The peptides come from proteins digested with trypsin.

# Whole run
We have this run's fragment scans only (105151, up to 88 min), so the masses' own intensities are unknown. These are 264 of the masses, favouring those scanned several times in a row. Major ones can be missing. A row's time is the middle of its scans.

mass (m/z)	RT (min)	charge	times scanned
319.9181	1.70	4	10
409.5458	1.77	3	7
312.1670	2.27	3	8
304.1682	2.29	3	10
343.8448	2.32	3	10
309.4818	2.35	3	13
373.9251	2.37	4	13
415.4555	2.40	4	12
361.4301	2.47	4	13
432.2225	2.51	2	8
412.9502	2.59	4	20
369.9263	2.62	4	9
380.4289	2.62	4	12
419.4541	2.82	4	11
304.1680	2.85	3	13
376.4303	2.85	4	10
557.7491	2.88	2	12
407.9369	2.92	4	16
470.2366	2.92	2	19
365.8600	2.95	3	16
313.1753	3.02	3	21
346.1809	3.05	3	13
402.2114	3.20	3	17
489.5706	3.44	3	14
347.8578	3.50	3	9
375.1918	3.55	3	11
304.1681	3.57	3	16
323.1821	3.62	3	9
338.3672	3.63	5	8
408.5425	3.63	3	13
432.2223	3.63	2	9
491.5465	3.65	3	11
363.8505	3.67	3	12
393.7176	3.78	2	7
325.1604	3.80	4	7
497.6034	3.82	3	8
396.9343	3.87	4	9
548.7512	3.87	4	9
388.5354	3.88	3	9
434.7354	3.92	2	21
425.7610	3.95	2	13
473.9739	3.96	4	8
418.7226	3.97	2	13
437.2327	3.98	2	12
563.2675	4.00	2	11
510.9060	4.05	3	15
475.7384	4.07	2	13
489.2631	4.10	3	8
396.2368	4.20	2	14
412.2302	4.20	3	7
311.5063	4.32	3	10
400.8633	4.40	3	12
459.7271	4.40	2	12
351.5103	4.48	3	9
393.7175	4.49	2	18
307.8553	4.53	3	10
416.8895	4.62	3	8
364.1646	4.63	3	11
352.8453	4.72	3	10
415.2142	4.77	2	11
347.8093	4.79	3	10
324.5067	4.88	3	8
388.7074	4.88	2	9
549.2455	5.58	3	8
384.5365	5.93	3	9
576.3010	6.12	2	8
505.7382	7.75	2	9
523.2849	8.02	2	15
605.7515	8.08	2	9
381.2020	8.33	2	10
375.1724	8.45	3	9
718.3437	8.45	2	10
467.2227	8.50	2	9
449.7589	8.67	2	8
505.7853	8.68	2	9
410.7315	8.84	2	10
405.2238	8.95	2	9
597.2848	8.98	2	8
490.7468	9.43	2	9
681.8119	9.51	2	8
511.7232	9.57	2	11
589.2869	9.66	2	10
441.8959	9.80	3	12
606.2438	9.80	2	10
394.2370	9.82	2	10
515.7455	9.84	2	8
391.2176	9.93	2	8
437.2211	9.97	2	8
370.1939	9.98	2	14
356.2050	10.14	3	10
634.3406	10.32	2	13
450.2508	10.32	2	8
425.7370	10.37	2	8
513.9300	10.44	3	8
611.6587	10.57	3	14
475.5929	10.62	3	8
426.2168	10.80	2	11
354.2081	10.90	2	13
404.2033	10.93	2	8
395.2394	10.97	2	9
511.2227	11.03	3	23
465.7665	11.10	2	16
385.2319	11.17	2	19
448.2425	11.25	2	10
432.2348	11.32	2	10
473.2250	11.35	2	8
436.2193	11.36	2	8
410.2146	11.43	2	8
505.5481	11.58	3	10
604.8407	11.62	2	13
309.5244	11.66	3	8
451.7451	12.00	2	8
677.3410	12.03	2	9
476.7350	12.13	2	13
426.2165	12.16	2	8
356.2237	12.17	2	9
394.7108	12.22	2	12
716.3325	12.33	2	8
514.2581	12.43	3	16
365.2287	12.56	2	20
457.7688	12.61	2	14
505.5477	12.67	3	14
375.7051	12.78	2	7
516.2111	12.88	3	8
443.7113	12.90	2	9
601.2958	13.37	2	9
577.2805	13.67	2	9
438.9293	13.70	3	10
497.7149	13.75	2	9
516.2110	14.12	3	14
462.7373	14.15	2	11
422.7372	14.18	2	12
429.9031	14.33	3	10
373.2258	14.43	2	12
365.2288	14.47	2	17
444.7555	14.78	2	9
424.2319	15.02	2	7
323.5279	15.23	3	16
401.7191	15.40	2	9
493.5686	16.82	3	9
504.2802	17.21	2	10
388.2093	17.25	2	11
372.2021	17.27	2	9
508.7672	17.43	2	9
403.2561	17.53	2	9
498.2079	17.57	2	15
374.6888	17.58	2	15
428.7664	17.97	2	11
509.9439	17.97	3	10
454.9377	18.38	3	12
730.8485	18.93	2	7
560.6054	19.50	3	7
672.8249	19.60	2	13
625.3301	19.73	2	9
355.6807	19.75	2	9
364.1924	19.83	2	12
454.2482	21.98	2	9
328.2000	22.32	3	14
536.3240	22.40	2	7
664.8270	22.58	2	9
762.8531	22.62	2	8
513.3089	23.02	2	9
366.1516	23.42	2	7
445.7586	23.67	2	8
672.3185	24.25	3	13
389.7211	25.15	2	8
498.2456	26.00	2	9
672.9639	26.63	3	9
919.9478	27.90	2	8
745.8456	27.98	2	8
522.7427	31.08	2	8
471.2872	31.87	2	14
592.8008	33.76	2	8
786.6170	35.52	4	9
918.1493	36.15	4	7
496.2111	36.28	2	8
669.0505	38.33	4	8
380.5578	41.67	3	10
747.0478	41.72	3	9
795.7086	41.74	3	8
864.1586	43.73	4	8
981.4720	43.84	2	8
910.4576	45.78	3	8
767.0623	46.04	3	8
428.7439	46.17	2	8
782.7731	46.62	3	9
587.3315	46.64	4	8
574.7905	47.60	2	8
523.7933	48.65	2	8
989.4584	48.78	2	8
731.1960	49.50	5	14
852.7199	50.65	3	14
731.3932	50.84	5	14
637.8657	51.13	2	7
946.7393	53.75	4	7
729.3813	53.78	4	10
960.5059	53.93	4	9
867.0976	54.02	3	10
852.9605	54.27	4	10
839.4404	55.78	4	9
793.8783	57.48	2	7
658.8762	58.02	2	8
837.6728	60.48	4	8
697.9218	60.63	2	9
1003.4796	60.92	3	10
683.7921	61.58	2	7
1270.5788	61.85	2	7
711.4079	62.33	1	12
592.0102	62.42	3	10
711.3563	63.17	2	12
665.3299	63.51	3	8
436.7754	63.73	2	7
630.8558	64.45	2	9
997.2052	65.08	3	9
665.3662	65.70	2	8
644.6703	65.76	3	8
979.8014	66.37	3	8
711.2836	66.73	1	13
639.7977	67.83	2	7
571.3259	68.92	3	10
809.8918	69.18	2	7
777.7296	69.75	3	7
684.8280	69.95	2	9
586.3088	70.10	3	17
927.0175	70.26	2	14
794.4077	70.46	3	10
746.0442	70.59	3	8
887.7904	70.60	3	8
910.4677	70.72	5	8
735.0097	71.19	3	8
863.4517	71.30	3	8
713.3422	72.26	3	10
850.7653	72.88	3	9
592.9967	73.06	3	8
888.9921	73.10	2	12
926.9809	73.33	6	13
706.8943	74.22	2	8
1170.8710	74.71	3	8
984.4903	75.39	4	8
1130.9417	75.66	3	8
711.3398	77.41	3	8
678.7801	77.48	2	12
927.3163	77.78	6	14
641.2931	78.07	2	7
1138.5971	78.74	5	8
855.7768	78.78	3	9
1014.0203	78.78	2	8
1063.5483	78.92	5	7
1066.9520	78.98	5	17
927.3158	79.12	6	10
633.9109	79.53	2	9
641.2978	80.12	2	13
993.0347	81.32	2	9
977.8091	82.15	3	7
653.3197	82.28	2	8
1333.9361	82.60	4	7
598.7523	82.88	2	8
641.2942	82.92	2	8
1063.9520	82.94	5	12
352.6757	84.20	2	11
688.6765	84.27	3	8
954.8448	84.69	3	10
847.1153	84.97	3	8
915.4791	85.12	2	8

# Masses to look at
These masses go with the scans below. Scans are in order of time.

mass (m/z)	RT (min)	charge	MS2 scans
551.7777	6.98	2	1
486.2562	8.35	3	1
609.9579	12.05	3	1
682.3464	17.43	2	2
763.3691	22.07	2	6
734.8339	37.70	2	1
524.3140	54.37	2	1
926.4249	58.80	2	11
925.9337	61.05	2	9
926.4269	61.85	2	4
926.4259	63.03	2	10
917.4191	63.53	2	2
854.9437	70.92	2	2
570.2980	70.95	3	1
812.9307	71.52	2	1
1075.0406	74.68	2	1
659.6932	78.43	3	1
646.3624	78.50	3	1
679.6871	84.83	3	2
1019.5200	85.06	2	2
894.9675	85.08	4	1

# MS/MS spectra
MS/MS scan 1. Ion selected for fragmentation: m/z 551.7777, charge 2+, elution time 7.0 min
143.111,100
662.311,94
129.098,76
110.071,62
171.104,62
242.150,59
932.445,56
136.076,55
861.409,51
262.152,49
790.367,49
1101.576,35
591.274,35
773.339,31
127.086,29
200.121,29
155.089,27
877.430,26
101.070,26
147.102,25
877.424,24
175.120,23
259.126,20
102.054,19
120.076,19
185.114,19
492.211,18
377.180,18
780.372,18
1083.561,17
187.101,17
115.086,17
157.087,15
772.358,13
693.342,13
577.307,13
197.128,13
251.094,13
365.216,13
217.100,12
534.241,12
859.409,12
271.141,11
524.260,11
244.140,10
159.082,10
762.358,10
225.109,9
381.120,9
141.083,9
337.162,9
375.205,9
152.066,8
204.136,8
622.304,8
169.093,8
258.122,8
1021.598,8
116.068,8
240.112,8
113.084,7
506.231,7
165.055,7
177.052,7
Annotation: 175.120 [y(1)]; 262.152 [y(2)]; 377.180 [y(3)]; 492.211 [y(4)]; 591.274 [y(5)]; 662.311 [y(6)]; 790.367 [y(7)]; 861.409 [y(8)]; 932.445 [y(9)]; 242.150 [b(3)]; 244.140 [y(2)-H2O]; 772.358 [y(7)-H2O]; 773.339 [y(7)-NH3]; 271.141 [int AAQ]; 101.070 [imm. Q]
Matches: {"GIAAQAVDDSR": "almost certain"}

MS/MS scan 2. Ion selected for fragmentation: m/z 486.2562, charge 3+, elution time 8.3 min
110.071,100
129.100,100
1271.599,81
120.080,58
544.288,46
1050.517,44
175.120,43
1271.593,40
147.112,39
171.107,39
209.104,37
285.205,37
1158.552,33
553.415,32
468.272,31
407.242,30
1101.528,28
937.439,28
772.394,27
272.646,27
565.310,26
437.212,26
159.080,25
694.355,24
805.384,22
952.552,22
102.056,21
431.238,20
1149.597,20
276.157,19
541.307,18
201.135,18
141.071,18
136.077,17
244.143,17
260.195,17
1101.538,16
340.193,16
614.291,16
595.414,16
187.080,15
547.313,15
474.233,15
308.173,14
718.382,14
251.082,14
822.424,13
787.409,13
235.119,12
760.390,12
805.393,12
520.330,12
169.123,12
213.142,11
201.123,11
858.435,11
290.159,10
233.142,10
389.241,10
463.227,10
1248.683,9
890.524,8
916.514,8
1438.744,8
Annotation: 175.120 [y(1)]; 437.212 [y(3)]; 565.310 [y(4)]; 694.355 [y(5)]; 822.424 [y(6)]; 937.439 [y(7)]; 1050.517 [y(8)]; 1149.597 [y(9)]; 209.104 [b(2)]; 308.173 [b(3)]; 407.242 [b(4)]; 520.330 [b(5)]; 805.384 [y(6)-NH3]; 290.159 [b(3)-H2O]; 102.056 [imm. E]; 110.071 [imm. H]; 120.080 [imm. F]
Matches: {"HAVVLDQEKFDR": "almost certain"}

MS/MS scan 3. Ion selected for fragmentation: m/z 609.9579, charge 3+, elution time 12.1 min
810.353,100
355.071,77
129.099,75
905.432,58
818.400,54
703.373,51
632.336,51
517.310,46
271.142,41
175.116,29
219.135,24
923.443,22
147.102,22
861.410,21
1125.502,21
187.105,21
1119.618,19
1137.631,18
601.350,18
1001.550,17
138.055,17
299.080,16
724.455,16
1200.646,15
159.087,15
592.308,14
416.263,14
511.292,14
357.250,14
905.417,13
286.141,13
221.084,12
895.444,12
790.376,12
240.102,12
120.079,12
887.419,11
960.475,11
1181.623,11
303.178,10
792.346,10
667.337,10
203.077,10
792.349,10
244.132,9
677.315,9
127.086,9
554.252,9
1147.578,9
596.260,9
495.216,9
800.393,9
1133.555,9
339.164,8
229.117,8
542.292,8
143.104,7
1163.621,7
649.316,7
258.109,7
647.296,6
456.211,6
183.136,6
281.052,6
Annotation: 175.116 [y(1)]; 303.178 [y(2)]; 416.263 [y(3)]; 517.310 [y(4)]; 632.336 [y(5)]; 703.373 [y(6)]; 818.400 [y(7)]; 905.432 [y(8)]; 1133.555 [y(10)]; 667.337 [y(12)²⁺]; 495.216 [b(4)]; 596.260 [b(5)]; 810.353 [b(7)]; 923.443 [b(8)]; 1125.502 [b(10)]; 800.393 [y(7)-H2O]; 887.419 [y(8)-H2O]; 677.315 [b(6)-H2O]; 339.164 [b(6)-H2O²⁺]; 792.346 [b(7)-H2O]; 554.252 [b(10)-H2O²⁺]; 895.444 [a(8)]; 229.117 [int DL]
Matches: {"YGHHTVDLSDADTLQR": "almost certain"}

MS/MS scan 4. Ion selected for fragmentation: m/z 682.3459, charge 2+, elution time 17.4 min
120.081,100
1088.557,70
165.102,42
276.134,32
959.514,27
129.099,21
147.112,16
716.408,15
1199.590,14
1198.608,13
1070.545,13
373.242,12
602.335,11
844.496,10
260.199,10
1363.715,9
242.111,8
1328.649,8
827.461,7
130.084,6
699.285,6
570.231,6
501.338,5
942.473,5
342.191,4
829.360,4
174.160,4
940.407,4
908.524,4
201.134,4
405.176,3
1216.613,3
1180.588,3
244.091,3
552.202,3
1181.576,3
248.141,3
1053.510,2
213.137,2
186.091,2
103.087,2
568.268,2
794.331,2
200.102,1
Annotation: 147.112 [y(1)]; 260.199 [y(2)]; 501.338 [y(4)]; 844.496 [y(7)]; 959.514 [y(8)]; 1088.557 [y(9)]; 1216.613 [y(10)]; 276.134 [b(2)]; 405.176 [b(3)]; 130.084 [y(1)-NH3]; 827.461 [y(7)-NH3]; 1070.545 [y(9)-H2O]; 1198.608 [y(10)-H2O]; 248.141 [a(2)]; 244.091 [int DQ]; 120.081 [imm. F]
Matches: {"FQEDQNTQLLK": "almost certain"}

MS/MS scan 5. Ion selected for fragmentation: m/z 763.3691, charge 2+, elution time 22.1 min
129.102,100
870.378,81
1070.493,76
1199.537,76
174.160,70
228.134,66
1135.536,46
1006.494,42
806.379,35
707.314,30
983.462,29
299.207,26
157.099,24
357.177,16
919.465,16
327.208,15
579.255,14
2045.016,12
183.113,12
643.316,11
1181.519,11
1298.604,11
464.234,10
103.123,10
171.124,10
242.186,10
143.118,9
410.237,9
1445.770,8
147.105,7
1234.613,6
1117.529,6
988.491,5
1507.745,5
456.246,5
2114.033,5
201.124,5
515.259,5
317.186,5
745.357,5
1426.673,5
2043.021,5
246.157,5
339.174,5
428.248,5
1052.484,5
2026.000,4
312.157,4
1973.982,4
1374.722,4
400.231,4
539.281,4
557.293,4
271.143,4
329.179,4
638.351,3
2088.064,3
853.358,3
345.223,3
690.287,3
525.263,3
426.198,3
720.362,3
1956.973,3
Annotation: 246.157 [y(2)]; 464.234 [y(4)]; 579.255 [y(5)]; 707.314 [y(6)]; 870.378 [y(7)]; 983.462 [y(8)]; 1070.493 [y(9)]; 1199.537 [y(10)]; 1298.604 [y(11)]; 1426.673 [y(13)]; 157.099 [b(2)]; 228.134 [b(3)]; 327.208 [b(4)]; 456.246 [b(5)]; 400.231 [y(4)-CH4SO]; 515.259 [y(5)-CH4SO]; 643.316 [y(6)-CH4SO]; 690.287 [y(6)-NH3]; 806.379 [y(7)-CH4SO]; 853.358 [y(7)-NH3]; 919.465 [y(8)-CH4SO]; 1006.494 [y(9)-CH4SO]; 1052.484 [y(9)-H2O]; 1135.536 [y(10)-CH4SO]; 1181.519 [y(10)-H2O]; 1234.613 [y(11)-CH4SO]; 525.263 [b(6)-H2O]; 638.351 [b(7)-H2O]; 129.102 [a(2)]; 299.207 [a(4)]; 428.248 [a(5)]; 183.113 [int SL-H2O]; 201.124 [int SL]; 357.177 [int GAVE]
Matches: {"VGAVESLYQDM[+15.9949]AAR": "almost certain"}

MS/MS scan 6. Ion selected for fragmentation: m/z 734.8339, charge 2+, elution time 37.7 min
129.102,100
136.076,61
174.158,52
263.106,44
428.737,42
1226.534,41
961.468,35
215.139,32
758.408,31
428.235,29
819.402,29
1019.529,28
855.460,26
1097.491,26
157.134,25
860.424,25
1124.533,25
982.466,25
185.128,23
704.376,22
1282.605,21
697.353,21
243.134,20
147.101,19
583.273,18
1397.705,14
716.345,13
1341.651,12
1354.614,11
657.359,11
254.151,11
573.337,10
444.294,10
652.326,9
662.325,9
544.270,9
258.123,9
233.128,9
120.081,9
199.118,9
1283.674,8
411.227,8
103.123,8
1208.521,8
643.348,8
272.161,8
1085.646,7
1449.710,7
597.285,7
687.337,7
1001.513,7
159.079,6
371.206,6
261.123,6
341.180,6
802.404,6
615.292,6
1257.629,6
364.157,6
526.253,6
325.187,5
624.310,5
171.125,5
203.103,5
Annotation: 444.294 [y(4)]; 573.337 [y(5)]; 704.376 [y(6)]; 819.402 [y(7)]; 982.466 [y(8)]; 1097.491 [y(9)]; 1226.534 [y(10)]; 243.134 [b(2)]; 1208.521 [y(10)-H2O]; 215.139 [a(2)]; 136.076 [imm. Y]
Matches: {"LEEDYDMEGVLR": "almost certain"}
Probably co-isolated: LASAYTYLGDYTK/2 at m/z 733.36, with 185.128 [b(2)]; 272.161 [b(3)]; 411.227 [y(3)]; 526.253 [y(4)]; 583.273 [y(5)]

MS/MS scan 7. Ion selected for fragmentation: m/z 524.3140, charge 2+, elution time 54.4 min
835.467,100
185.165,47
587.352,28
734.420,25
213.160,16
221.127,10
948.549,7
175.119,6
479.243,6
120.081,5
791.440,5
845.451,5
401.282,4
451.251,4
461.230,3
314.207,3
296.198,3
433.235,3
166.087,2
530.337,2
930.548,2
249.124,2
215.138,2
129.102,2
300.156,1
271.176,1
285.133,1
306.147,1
Annotation: 175.119 [y(1)]; 587.352 [y(5)]; 734.420 [y(6)]; 835.467 [y(7)]; 948.549 [y(8)]; 213.160 [b(2)]; 314.207 [b(3)]; 271.176 [y(2)-NH3]; 930.548 [y(8)-H2O]; 296.198 [b(3)-H2O]; 185.165 [a(2)]; 215.138 [int IT]; 221.127 [int TF-CO]; 249.124 [int TF]; 300.156 [int GEL]; 306.147 [int TFG]; 120.081 [imm. F]
Matches: {"VITFGELLR": "almost certain"}

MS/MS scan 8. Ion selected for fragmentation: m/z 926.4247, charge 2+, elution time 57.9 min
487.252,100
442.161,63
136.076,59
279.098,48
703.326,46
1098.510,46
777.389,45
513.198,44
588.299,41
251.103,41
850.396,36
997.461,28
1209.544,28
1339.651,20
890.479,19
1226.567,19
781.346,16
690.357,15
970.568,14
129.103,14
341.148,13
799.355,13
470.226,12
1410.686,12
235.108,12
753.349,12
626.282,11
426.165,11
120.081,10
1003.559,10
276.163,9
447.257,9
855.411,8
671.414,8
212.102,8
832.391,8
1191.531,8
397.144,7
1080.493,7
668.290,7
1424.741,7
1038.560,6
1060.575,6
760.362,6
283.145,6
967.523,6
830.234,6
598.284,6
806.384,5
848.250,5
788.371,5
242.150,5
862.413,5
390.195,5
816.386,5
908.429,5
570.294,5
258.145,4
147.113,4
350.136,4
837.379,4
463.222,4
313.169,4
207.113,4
Annotation: 147.113 [y(1)]; 390.195 [y(3)]; 487.252 [y(4)]; 588.299 [y(5)]; 703.326 [y(6)]; 850.396 [y(7)]; 997.461 [y(8)]; 1098.510 [y(9)]; 1226.567 [y(10)]; 1339.651 [y(11)]; 1410.686 [y(12)]; 279.098 [b(2)]; 442.161 [b(3)]; 513.198 [b(4)]; 626.282 [b(5)]; 129.103 [y(1)-H2O]; 258.145 [y(2)-H2O]; 470.226 [y(4)-NH3]; 570.294 [y(5)-H2O]; 832.391 [y(7)-H2O]; 1080.493 [y(9)-H2O]; 1209.544 [y(10)-NH3]; 837.379 [b(7)-H2O]; 251.103 [a(2)]; 598.284 [a(5)]; 207.113 [int YA-CO]; 212.102 [int PN]; 235.108 [int YA]; 242.150 [int LQ]; 341.148 [int PNE]; 120.081 [imm. F]; 136.076 [imm. Y]
Matches: {"DYYALQTFFN[+0.9840]TPNEK": "almost certain"}

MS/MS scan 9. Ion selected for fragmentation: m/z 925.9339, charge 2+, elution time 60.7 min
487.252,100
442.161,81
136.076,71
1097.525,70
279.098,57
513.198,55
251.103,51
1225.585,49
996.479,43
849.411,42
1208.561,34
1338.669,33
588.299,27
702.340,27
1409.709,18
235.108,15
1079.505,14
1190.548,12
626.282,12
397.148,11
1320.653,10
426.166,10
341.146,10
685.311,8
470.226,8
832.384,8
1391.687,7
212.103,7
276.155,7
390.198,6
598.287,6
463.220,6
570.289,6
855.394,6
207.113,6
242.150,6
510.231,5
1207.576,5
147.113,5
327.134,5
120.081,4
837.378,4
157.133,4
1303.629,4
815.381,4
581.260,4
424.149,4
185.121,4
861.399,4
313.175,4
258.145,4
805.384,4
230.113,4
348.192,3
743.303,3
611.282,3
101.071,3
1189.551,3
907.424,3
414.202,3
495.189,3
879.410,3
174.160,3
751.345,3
Against scan 8, the neutral mass is about 0.98 Da lighter. Shared peaks include that scan's b(2), b(3), b(4), b(5), y(1), y(3), y(4) and y(5). Moved by the same mass: that scan's y(6) to 702.340, y(7) to 849.411, y(8) to 996.479, y(9) to 1097.525, y(10) to 1225.585.
Annotation: 147.113 [y(1)]; 276.155 [y(2)]; 390.198 [y(3)]; 487.252 [y(4)]; 588.299 [y(5)]; 702.340 [y(6)]; 849.411 [y(7)]; 996.479 [y(8)]; 1097.525 [y(9)]; 1225.585 [y(10)]; 1338.669 [y(11)]; 1409.709 [y(12)]; 279.098 [b(2)]; 442.161 [b(3)]; 513.198 [b(4)]; 626.282 [b(5)]; 855.394 [b(7)]; 258.145 [y(2)-H2O]; 470.226 [y(4)-NH3]; 570.289 [y(5)-H2O]; 685.311 [y(6)-NH3]; 832.384 [y(7)-NH3]; 1207.576 [y(10)-H2O]; 1208.561 [y(10)-NH3]; 1320.653 [y(11)-H2O]; 1391.687 [y(12)-H2O]; 424.149 [b(3)-H2O]; 495.189 [b(4)-H2O]; 837.378 [b(7)-H2O]; 251.103 [a(2)]; 598.287 [a(5)]; 207.113 [int YA-CO]; 212.103 [int PN]; 230.113 [int QT]; 235.108 [int YA]; 242.150 [int LQ]; 327.134 [int YY]; 341.146 [int PNE]; 348.192 [int YAL]; 101.071 [imm. Q]; 120.081 [imm. F]; 136.076 [imm. Y]
Matches: {"DYYALQTFFNTPNEK": "almost certain"}

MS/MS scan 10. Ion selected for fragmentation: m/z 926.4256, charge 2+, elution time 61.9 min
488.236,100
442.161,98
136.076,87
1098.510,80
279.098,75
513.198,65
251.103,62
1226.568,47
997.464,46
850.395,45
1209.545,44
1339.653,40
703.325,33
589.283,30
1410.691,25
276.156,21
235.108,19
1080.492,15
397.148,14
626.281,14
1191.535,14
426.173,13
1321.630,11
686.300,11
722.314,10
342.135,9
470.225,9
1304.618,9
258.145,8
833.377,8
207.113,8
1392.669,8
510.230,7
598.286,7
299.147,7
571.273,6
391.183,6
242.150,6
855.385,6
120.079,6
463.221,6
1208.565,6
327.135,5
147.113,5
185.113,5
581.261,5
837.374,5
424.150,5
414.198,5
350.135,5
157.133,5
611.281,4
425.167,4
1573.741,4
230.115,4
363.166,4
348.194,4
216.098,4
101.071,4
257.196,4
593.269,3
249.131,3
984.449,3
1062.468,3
Same precursor as scan 8, but 4 min later. A modification may sit on another residue here, which would move the fragments between the two sites. Shared peaks include scan 8's y(1), y(6), y(7), y(8), y(9), y(10), y(11) and y(12).
Annotation: 147.113 [y(1)]; 276.156 [y(2)]; 391.183 [y(3)]; 488.236 [y(4)]; 589.283 [y(5)]; 703.325 [y(6)]; 850.395 [y(7)]; 997.464 [y(8)]; 1098.510 [y(9)]; 1226.568 [y(10)]; 1339.653 [y(11)]; 1410.691 [y(12)]; 1573.741 [y(13)]; 279.098 [b(2)]; 442.161 [b(3)]; 513.198 [b(4)]; 626.281 [b(5)]; 855.385 [b(7)]; 258.145 [y(2)-H2O]; 470.225 [y(4)-H2O]; 571.273 [y(5)-H2O]; 686.300 [y(6)-NH3]; 1080.492 [y(9)-H2O]; 1208.565 [y(10)-H2O]; 1209.545 [y(10)-NH3]; 1392.669 [y(12)-H2O]; 424.150 [b(3)-H2O]; 837.374 [b(7)-H2O]; 984.449 [b(8)-H2O]; 251.103 [a(2)]; 598.286 [a(5)]; 207.113 [int YA-CO]; 216.098 [int NT]; 230.115 [int QT]; 235.108 [int YA]; 242.150 [int LQ]; 327.135 [int YY]; 348.194 [int YAL]; 363.166 [int FNT]; 101.071 [imm. Q]; 120.079 [imm. F]; 136.076 [imm. Y]
Matches: {"DYYALQTFFNTPN[+0.9840]EK": "almost certain"}

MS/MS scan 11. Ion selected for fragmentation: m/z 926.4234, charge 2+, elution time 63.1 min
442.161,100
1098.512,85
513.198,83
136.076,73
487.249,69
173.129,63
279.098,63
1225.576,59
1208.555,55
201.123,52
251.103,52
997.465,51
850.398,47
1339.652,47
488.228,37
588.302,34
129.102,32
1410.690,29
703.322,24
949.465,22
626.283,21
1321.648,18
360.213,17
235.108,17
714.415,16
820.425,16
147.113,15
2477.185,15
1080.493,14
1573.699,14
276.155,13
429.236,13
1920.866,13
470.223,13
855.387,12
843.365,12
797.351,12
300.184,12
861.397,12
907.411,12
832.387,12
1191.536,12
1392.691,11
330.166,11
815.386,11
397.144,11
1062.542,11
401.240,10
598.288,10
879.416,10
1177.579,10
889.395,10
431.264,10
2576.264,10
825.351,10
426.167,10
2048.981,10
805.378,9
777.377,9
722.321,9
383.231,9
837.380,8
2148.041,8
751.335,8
The same precursor as scan 8, but 5 min later. Recurring here: that scan's y(4), y(5), y(6), y(7), y(8), y(9), y(11) and y(12).
Annotation: 147.113 [y(1)]; 276.155 [y(2)]; 487.249 [y(4)]; 588.302 [y(5)]; 703.322 [y(6)]; 850.398 [y(7)]; 997.465 [y(8)]; 1098.512 [y(9)]; 1339.652 [y(11)]; 1410.690 [y(12)]; 279.098 [b(2)]; 442.161 [b(3)]; 513.198 [b(4)]; 626.283 [b(5)]; 855.387 [b(7)]; 129.102 [y(1)-H2O]; 470.223 [y(4)-NH3]; 832.387 [y(7)-H2O]; 1080.493 [y(9)-H2O]; 1208.555 [y(10)-H2O]; 1321.648 [y(11)-H2O]; 1392.691 [y(12)-H2O]; 837.380 [b(7)-H2O]; 251.103 [a(2)]; 598.288 [a(5)]; 235.108 [int YA]; 136.076 [imm. Y]
Matches: {"DYYALQTFFN[+0.9840]TPNEK": "almost certain"}

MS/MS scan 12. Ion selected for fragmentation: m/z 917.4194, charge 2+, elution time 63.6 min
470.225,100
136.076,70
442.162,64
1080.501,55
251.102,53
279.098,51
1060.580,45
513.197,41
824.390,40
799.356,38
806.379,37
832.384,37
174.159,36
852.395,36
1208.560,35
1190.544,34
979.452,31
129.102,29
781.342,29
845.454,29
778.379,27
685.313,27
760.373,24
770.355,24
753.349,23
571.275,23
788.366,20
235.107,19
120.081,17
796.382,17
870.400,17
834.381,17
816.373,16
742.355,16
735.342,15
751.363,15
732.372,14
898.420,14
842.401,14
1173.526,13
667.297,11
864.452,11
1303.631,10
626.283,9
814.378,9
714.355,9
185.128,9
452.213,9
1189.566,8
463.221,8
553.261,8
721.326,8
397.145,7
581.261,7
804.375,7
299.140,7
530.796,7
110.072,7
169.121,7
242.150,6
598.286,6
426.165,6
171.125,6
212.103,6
Against scan 9, the neutral mass is about 17.03 Da lighter. Recurring here: that scan's b(2), b(3), b(4) and b(5). Moved by the same mass: that scan's y(4) to 470.225, y(5) to 571.275, y(6) to 685.313, y(7) to 832.384, y(8) to 979.452.
Annotation: 470.225 [y(4)]; 571.275 [y(5)]; 685.313 [y(6)]; 832.384 [y(7)]; 979.452 [y(8)]; 1080.501 [y(9)]; 1208.560 [y(10)]; 778.379 [y(13)²⁺]; 279.098 [b(2)]; 442.162 [b(3)]; 513.197 [b(4)]; 626.283 [b(5)]; 129.102 [y(1)-H2O]; 452.213 [y(4)-H2O]; 553.261 [y(5)-H2O]; 814.378 [y(7)-H2O]; 1190.544 [y(10)-H2O]; 1303.631 [y(11)-H2O]; 251.102 [a(2)]; 598.286 [a(5)]; 185.128 [int AL]; 235.107 [int YA]; 242.150 [int LQ]; 120.081 [imm. F]; 136.076 [imm. Y]
Matches: {"DYYALQTFFNTPN[-17.0265]EK": "more likely than not"}

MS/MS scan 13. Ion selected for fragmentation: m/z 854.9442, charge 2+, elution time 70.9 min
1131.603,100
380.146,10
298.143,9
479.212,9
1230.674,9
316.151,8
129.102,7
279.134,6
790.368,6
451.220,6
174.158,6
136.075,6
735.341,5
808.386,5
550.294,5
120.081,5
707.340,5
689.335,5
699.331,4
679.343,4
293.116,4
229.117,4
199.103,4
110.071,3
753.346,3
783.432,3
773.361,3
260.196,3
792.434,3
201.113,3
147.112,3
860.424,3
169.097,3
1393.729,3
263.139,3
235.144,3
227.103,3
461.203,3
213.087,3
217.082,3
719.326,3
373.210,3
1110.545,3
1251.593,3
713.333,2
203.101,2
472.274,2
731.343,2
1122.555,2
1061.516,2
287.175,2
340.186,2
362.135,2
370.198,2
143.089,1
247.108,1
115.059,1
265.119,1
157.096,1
Annotation: 550.294 [y(4)]; 679.343 [y(5)]; 792.434 [y(6)]; 1131.603 [y(9)]; 1230.674 [y(10)]; 1393.729 [y(11)]; 316.151 [b(3)]; 479.212 [b(4)]; 169.097 [b(2)-H2O]; 298.143 [b(3)-H2O]; 461.203 [b(4)-H2O]; 451.220 [a(4)]; 217.082 [int SE]; 227.103 [int PE]; 229.117 [int VE]; 235.144 [int YV-CO]; 263.139 [int YV]; 265.119 [int EY-CO]; 293.116 [int EY]; 340.186 [int PEI]; 362.135 [int SEY-H2O]; 380.146 [int SEY]; 120.081 [imm. F]; 136.075 [imm. Y]
Matches: {"VSEYVPEIIEFVER": "highly likely"}

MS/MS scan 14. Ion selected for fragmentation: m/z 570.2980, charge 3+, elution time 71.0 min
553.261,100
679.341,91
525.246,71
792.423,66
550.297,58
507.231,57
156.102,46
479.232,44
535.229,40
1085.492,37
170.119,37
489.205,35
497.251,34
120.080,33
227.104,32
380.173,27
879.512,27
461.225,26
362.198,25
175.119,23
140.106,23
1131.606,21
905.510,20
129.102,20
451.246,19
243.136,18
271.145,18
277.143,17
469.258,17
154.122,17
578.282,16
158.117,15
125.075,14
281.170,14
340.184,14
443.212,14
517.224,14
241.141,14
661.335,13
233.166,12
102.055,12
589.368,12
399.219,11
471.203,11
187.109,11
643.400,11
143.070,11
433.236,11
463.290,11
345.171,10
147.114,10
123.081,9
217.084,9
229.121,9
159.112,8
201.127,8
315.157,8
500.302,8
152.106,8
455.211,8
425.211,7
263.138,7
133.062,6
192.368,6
The same neutral mass as scan 13, at another charge and at about the same time. Shared peaks include that scan's y(4), y(5), y(6) and y(9).
Annotation: 175.119 [y(1)]; 550.297 [y(4)]; 679.341 [y(5)]; 792.423 [y(6)]; 905.510 [y(7)]; 1131.606 [y(9)]; 187.109 [b(2)]; 578.282 [b(5)]; 661.335 [y(5)-H2O]; 159.112 [a(2)]; 340.184 [int PEI]; 102.055 [imm. E]; 120.080 [imm. F]
Matches: {"VSEYVPEIIEFVER": "almost certain"}

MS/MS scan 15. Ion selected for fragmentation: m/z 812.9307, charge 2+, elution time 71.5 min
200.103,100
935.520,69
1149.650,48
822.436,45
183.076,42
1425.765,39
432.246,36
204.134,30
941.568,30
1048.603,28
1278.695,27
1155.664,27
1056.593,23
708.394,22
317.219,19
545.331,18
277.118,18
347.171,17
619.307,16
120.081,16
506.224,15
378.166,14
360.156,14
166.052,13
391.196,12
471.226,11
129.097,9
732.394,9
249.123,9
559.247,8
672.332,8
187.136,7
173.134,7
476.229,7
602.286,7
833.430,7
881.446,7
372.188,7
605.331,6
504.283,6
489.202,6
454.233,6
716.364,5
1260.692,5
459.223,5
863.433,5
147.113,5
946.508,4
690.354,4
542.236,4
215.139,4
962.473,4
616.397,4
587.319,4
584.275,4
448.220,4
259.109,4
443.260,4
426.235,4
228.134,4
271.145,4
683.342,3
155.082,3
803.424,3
Annotation: 147.113 [y(1)]; 204.134 [y(2)]; 317.219 [y(3)]; 432.246 [y(4)]; 545.331 [y(5)]; 708.394 [y(6)]; 822.436 [y(7)]; 935.520 [y(8)]; 1048.603 [y(9)]; 1149.650 [y(10)]; 1278.695 [y(11)]; 1425.765 [y(12)]; 200.103 [b(2)]; 347.171 [b(3)]; 803.424 [b(7)]; 1260.692 [y(11)-H2O]; 183.076 [b(2)-NH3]; 559.247 [b(5)-H2O]; 672.332 [b(6)-H2O]; 215.139 [int TI]; 228.134 [int LN]; 249.123 [int FE-CO]; 259.109 [int FE-H2O]; 277.118 [int FE]; 360.156 [int FET-H2O]; 378.166 [int FET]; 391.196 [int LNY]; 504.283 [int ILNY]; 506.224 [int QFET]; 120.081 [imm. F]
Matches: {"AQFETILNYIDIGK": "almost certain"}
Probably co-isolated: SLGNVVDPLDVISGIK/2 at m/z 813.46, with 372.188 [b(4)]; 941.568 [y(9)]; 1056.593 [y(10)]; 1155.664 [y(11)]

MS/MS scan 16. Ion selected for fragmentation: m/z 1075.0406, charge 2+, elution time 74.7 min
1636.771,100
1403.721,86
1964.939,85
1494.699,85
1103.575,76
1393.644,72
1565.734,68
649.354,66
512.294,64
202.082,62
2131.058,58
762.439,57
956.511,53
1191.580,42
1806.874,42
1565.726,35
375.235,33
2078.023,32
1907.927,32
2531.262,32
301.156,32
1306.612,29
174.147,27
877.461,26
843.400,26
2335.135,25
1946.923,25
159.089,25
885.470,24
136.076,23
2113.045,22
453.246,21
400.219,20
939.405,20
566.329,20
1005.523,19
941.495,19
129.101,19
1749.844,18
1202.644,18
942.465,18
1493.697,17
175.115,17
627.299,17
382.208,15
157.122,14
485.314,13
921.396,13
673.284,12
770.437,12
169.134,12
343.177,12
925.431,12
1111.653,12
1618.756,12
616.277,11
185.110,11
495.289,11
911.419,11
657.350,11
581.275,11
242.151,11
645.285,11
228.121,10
Annotation: 375.235 [y(3)]; 512.294 [y(4)]; 649.354 [y(5)]; 762.439 [y(6)]; 877.461 [y(7)]; 1005.523 [y(8)]; 1191.580 [y(10)]; 1306.612 [y(11)]; 1393.644 [y(12)]; 1494.699 [y(13)]; 1565.734 [y(14)]; 1636.771 [y(15)]; 1749.844 [y(16)]; 1806.874 [y(17)]; 1907.927 [y(18)]; 1964.939 [y(19)]; 2078.023 [y(20)]; 242.151 [b(3)]; 400.219 [b(5)]; 1618.756 [y(15)-H2O]; 1946.923 [y(19)-H2O]; 382.208 [b(5)-H2O]; 495.289 [b(6)-H2O]; 566.329 [b(7)-H2O]
Matches: {"AIGTGLAATSDDAQDIHHSIR": "almost certain"}

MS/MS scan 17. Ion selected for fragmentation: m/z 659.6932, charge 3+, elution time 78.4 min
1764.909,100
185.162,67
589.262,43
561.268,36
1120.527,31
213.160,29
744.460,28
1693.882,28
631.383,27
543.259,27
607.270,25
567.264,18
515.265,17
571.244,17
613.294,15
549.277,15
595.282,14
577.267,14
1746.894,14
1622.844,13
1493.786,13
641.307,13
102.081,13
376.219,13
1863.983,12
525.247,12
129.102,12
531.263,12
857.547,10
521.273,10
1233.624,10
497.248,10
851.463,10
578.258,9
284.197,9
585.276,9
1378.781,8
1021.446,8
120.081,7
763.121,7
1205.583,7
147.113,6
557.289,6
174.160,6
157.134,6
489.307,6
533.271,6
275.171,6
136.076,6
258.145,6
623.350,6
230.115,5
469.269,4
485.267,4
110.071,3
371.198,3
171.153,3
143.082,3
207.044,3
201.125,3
Annotation: 147.113 [y(1)]; 275.171 [y(2)]; 376.219 [y(3)]; 489.307 [y(4)]; 631.383 [y(6)]; 744.460 [y(7)]; 857.547 [y(8)]; 1493.786 [y(16)]; 1622.844 [y(17)]; 1693.882 [y(18)]; 1764.909 [y(19)]; 1863.983 [y(20)]; 213.160 [b(2)]; 284.197 [b(3)]; 1120.527 [b(13)]; 1233.624 [b(14)]; 129.102 [y(1)-H2O]; 258.145 [y(2)-NH3]; 1746.894 [y(19)-H2O]; 185.162 [a(2)]; 143.082 [int AA]; 230.115 [int TQ]
Matches: {"LVAAEDGSGVGAAIIAALTQK, carrying a sodium ion in place of a proton (+21.982 Da) at an undetermined site": "highly likely"}

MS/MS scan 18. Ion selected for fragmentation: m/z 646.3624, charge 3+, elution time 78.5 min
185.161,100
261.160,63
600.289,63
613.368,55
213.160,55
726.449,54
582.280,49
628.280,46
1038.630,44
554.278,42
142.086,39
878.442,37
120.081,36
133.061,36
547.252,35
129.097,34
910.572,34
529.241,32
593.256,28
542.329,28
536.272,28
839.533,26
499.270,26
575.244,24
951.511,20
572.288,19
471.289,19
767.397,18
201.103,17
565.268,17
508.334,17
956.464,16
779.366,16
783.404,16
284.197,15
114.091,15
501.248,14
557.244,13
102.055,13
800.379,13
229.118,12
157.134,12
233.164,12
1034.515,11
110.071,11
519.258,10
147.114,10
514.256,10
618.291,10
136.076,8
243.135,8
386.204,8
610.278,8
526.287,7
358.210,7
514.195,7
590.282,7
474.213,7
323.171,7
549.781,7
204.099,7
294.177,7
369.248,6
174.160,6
Relative to scan 17, this peptide measures about 39.99 Da lighter. Shared peaks include scan 17's b(2), b(3) and y(1).
Annotation: 147.114 [y(1)]; 358.210 [y(3)]; 471.289 [y(4)]; 542.329 [y(5)]; 613.368 [y(6)]; 726.449 [y(7)]; 839.533 [y(8)]; 910.572 [y(9)]; 1038.630 [y(11)]; 213.160 [b(2)]; 284.197 [b(3)]; 800.379 [b(9)]; 956.464 [b(11)]; 783.404 [y(17)-NH3²⁺]; 369.248 [int AAII]; 102.055 [imm. E]
Matches: {"LVAAEDGSGVGAAIIAALT[-18.0106]QK": "highly likely"}

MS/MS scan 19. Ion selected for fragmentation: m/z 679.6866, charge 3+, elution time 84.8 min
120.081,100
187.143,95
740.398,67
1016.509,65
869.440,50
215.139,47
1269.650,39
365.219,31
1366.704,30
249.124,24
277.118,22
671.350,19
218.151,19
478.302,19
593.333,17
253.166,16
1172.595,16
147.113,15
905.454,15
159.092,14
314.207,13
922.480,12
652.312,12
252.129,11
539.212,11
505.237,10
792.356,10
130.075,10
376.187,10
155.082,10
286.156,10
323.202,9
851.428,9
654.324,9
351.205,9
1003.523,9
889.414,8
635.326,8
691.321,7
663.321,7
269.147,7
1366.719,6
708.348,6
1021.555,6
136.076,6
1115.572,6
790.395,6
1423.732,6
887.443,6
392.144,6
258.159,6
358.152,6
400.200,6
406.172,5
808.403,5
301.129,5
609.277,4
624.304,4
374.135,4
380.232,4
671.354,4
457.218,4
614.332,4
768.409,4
Annotation: 147.113 [y(1)]; 218.151 [y(2)]; 365.219 [y(3)]; 478.302 [y(4)]; 593.333 [y(5)]; 740.398 [y(6)]; 869.440 [y(7)]; 1016.509 [y(8)]; 1115.572 [y(9)]; 1172.595 [y(10)]; 1269.650 [y(11)]; 635.326 [y(11)²⁺]; 1366.704 [y(12)]; 1423.732 [y(13)]; 215.139 [b(2)]; 314.207 [b(3)]; 614.332 [b(5)]; 671.350 [b(6)]; 768.409 [b(7)]; 922.480 [b(9)]; 1021.555 [b(10)]; 851.428 [y(7)-H2O]; 654.324 [b(6)-NH3]; 905.454 [b(9)-NH3]; 1003.523 [b(10)-H2O]; 187.143 [a(2)]; 155.082 [int GP]; 249.124 [int FE-CO]; 258.159 [int VW-CO]; 277.118 [int FE]; 286.156 [int VW]; 301.129 [int WN]; 351.205 [int PPGV]; 358.152 [int WNG]; 374.135 [int EFD-H2O]; 376.187 [int VFE]; 392.144 [int EFD]; 400.200 [int VWN]; 457.218 [int VWNG]; 539.212 [int FEFD]; 120.081 [imm. F]; 159.092 [imm. W]
Matches: {"TIVWNGPPGVFEFDIFAK": "almost certain"}

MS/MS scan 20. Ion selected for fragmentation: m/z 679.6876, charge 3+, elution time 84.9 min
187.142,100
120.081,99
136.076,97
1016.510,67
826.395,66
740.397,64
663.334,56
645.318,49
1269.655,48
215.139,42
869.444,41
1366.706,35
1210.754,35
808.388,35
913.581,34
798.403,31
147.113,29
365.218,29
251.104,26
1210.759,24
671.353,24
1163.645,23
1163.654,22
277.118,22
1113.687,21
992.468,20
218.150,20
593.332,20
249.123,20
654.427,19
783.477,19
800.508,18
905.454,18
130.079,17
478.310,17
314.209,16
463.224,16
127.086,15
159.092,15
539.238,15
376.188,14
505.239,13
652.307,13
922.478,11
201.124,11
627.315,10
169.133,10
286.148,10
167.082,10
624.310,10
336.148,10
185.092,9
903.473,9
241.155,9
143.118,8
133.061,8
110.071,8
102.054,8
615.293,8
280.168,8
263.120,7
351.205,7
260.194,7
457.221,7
Same precursor as scan 19 and at about the same time. Shared peaks include that scan's y(3), y(4), y(5), y(6), y(7), y(8), y(11) and y(12).
Annotation: 147.113 [y(1)]; 218.150 [y(2)]; 365.218 [y(3)]; 478.310 [y(4)]; 593.332 [y(5)]; 740.397 [y(6)]; 869.444 [y(7)]; 1016.510 [y(8)]; 1269.655 [y(11)]; 1366.706 [y(12)]; 215.139 [b(2)]; 314.209 [b(3)]; 671.353 [b(6)]; 922.478 [b(9)]; 201.124 [y(2)-NH3]; 905.454 [b(9)-NH3]; 187.142 [a(2)]; 249.123 [int FE-CO]; 277.118 [int FE]; 351.205 [int PPGV]; 376.188 [int VFE]; 457.221 [int VWNG]; 627.315 [int PPGVFE]; 102.054 [imm. E]; 120.081 [imm. F]; 159.092 [imm. W]
Matches: {"TIVWNGPPGVFEFDIFAK": "almost certain"}

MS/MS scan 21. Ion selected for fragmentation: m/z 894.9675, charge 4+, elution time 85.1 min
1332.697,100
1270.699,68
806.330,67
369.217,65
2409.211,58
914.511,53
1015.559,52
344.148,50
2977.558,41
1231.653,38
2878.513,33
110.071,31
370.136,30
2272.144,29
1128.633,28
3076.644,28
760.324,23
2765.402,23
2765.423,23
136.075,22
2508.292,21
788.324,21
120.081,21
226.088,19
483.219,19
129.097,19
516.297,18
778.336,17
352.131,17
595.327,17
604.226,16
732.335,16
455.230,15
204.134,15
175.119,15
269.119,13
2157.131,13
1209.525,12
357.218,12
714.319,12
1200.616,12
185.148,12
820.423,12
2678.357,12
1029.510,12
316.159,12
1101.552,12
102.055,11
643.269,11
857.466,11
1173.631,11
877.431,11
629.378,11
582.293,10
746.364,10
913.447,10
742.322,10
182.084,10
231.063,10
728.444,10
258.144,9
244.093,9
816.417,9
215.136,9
Annotation: 204.134 [y(2)]; 1173.631 [y(12)]; 1270.699 [y(13)]; 1029.510 [y(20)²⁺]; 2157.131 [y(21)]; 2272.144 [y(22)]; 2409.211 [y(23)]; 2508.292 [y(24)]; 2678.357 [y(26)]; 2765.402 [y(27)]; 2878.513 [y(28)]; 2977.558 [y(29)]; 3076.644 [y(30)]; 244.093 [b(2)]; 370.136 [b(4)-H2O]; 483.219 [b(5)-H2O]; 582.293 [b(6)-H2O]; 102.055 [a(1)]; 258.144 [int SGL]; 110.071 [imm. H]; 136.075 [imm. Y]
Matches: {"ENSGLVVISGIVHDVSGYITEHPGGETLLQASLGK": "highly likely"}
Probably co-isolated: DDLITCLTGEVIFPPR/2 at m/z 894.96, with 175.119 [y(1)]; 231.063 [b(2)]; 629.378 [y(5)]; 728.444 [y(6)]; 914.511 [y(8)]; 1015.559 [y(9)]; 1128.633 [y(10)]; 1231.653 [y(11)]; 1332.697 [y(12)]

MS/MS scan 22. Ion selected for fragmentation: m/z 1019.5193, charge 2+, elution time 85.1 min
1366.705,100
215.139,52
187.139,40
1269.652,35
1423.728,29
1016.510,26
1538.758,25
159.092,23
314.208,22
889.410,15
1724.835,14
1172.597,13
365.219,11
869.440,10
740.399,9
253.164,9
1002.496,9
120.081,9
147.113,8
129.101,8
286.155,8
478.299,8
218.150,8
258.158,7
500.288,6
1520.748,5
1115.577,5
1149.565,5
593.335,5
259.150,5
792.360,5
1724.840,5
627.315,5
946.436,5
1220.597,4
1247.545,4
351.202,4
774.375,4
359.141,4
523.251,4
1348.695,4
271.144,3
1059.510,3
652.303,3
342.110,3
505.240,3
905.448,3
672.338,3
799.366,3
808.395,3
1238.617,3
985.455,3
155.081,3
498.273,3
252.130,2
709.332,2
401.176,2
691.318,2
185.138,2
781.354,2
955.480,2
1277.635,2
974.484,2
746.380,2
Against scan 20, this peptide measures about 0.98 Da heavier. Shared peaks include that scan's y(3), y(4), y(5), y(6), y(7), y(8), y(11) and y(12). Shifted by that mass: scan 20's b(6) to 672.338.
Annotation: 147.113 [y(1)]; 218.150 [y(2)]; 365.219 [y(3)]; 478.299 [y(4)]; 593.335 [y(5)]; 740.399 [y(6)]; 869.440 [y(7)]; 1016.510 [y(8)]; 1115.577 [y(9)]; 1172.597 [y(10)]; 1269.652 [y(11)]; 1366.705 [y(12)]; 1423.728 [y(13)]; 1538.758 [y(14)]; 1724.835 [y(15)]; 215.139 [b(2)]; 314.208 [b(3)]; 500.288 [b(4)]; 672.338 [b(6)]; 129.101 [y(1)-H2O]; 1348.695 [y(12)-H2O]; 1520.748 [y(14)-H2O]; 905.448 [b(9)-H2O]; 155.081 [int GP]; 258.158 [int VW-CO]; 286.155 [int VW]; 351.202 [int PPGV]; 498.273 [int PPGVF]; 627.315 [int PPGVFE]; 120.081 [imm. F]; 159.092 [imm. W]
Matches: {"TIVWN[+0.9840]GPPGVFEFDIFAK": "almost certain"}

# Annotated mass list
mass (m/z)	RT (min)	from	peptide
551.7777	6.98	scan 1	GIAAQAVDDSR
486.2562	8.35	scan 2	HAVVLDQEKFDR
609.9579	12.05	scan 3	YGHHTVDLSDADTLQR
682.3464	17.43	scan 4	FQEDQNTQLLK
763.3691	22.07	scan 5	VGAVESLYQDM[+15.9949]AAR
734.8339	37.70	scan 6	LEEDYDMEGVLR
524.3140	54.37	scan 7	VITFGELLR
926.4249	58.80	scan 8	DYYALQTFFN[+0.9840]TPNEK
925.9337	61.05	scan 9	DYYALQTFFNTPNEK
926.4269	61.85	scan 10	DYYALQTFFNTPN[+0.9840]EK
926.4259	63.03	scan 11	DYYALQTFFN[+0.9840]TPNEK
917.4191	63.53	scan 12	DYYALQTFFNTPN[-17.0265]EK (uncertain)
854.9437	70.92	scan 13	VSEYVPEIIEFVER
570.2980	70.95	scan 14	VSEYVPEIIEFVER
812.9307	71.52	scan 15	AQFETILNYIDIGK
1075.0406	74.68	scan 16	AIGTGLAATSDDAQDIHHSIR
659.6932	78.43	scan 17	LVAAEDGSGVGAAIIAALTQK with a sodium ion in place of a proton (+21.982 Da); the site is not settled
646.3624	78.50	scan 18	LVAAEDGSGVGAAIIAALT[-18.0106]QK
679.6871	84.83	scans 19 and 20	TIVWNGPPGVFEFDIFAK
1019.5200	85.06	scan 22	TIVWN[+0.9840]GPPGVFEFDIFAK
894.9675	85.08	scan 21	ENSGLVVISGIVHDVSGYITEHPGGETLLQASLGK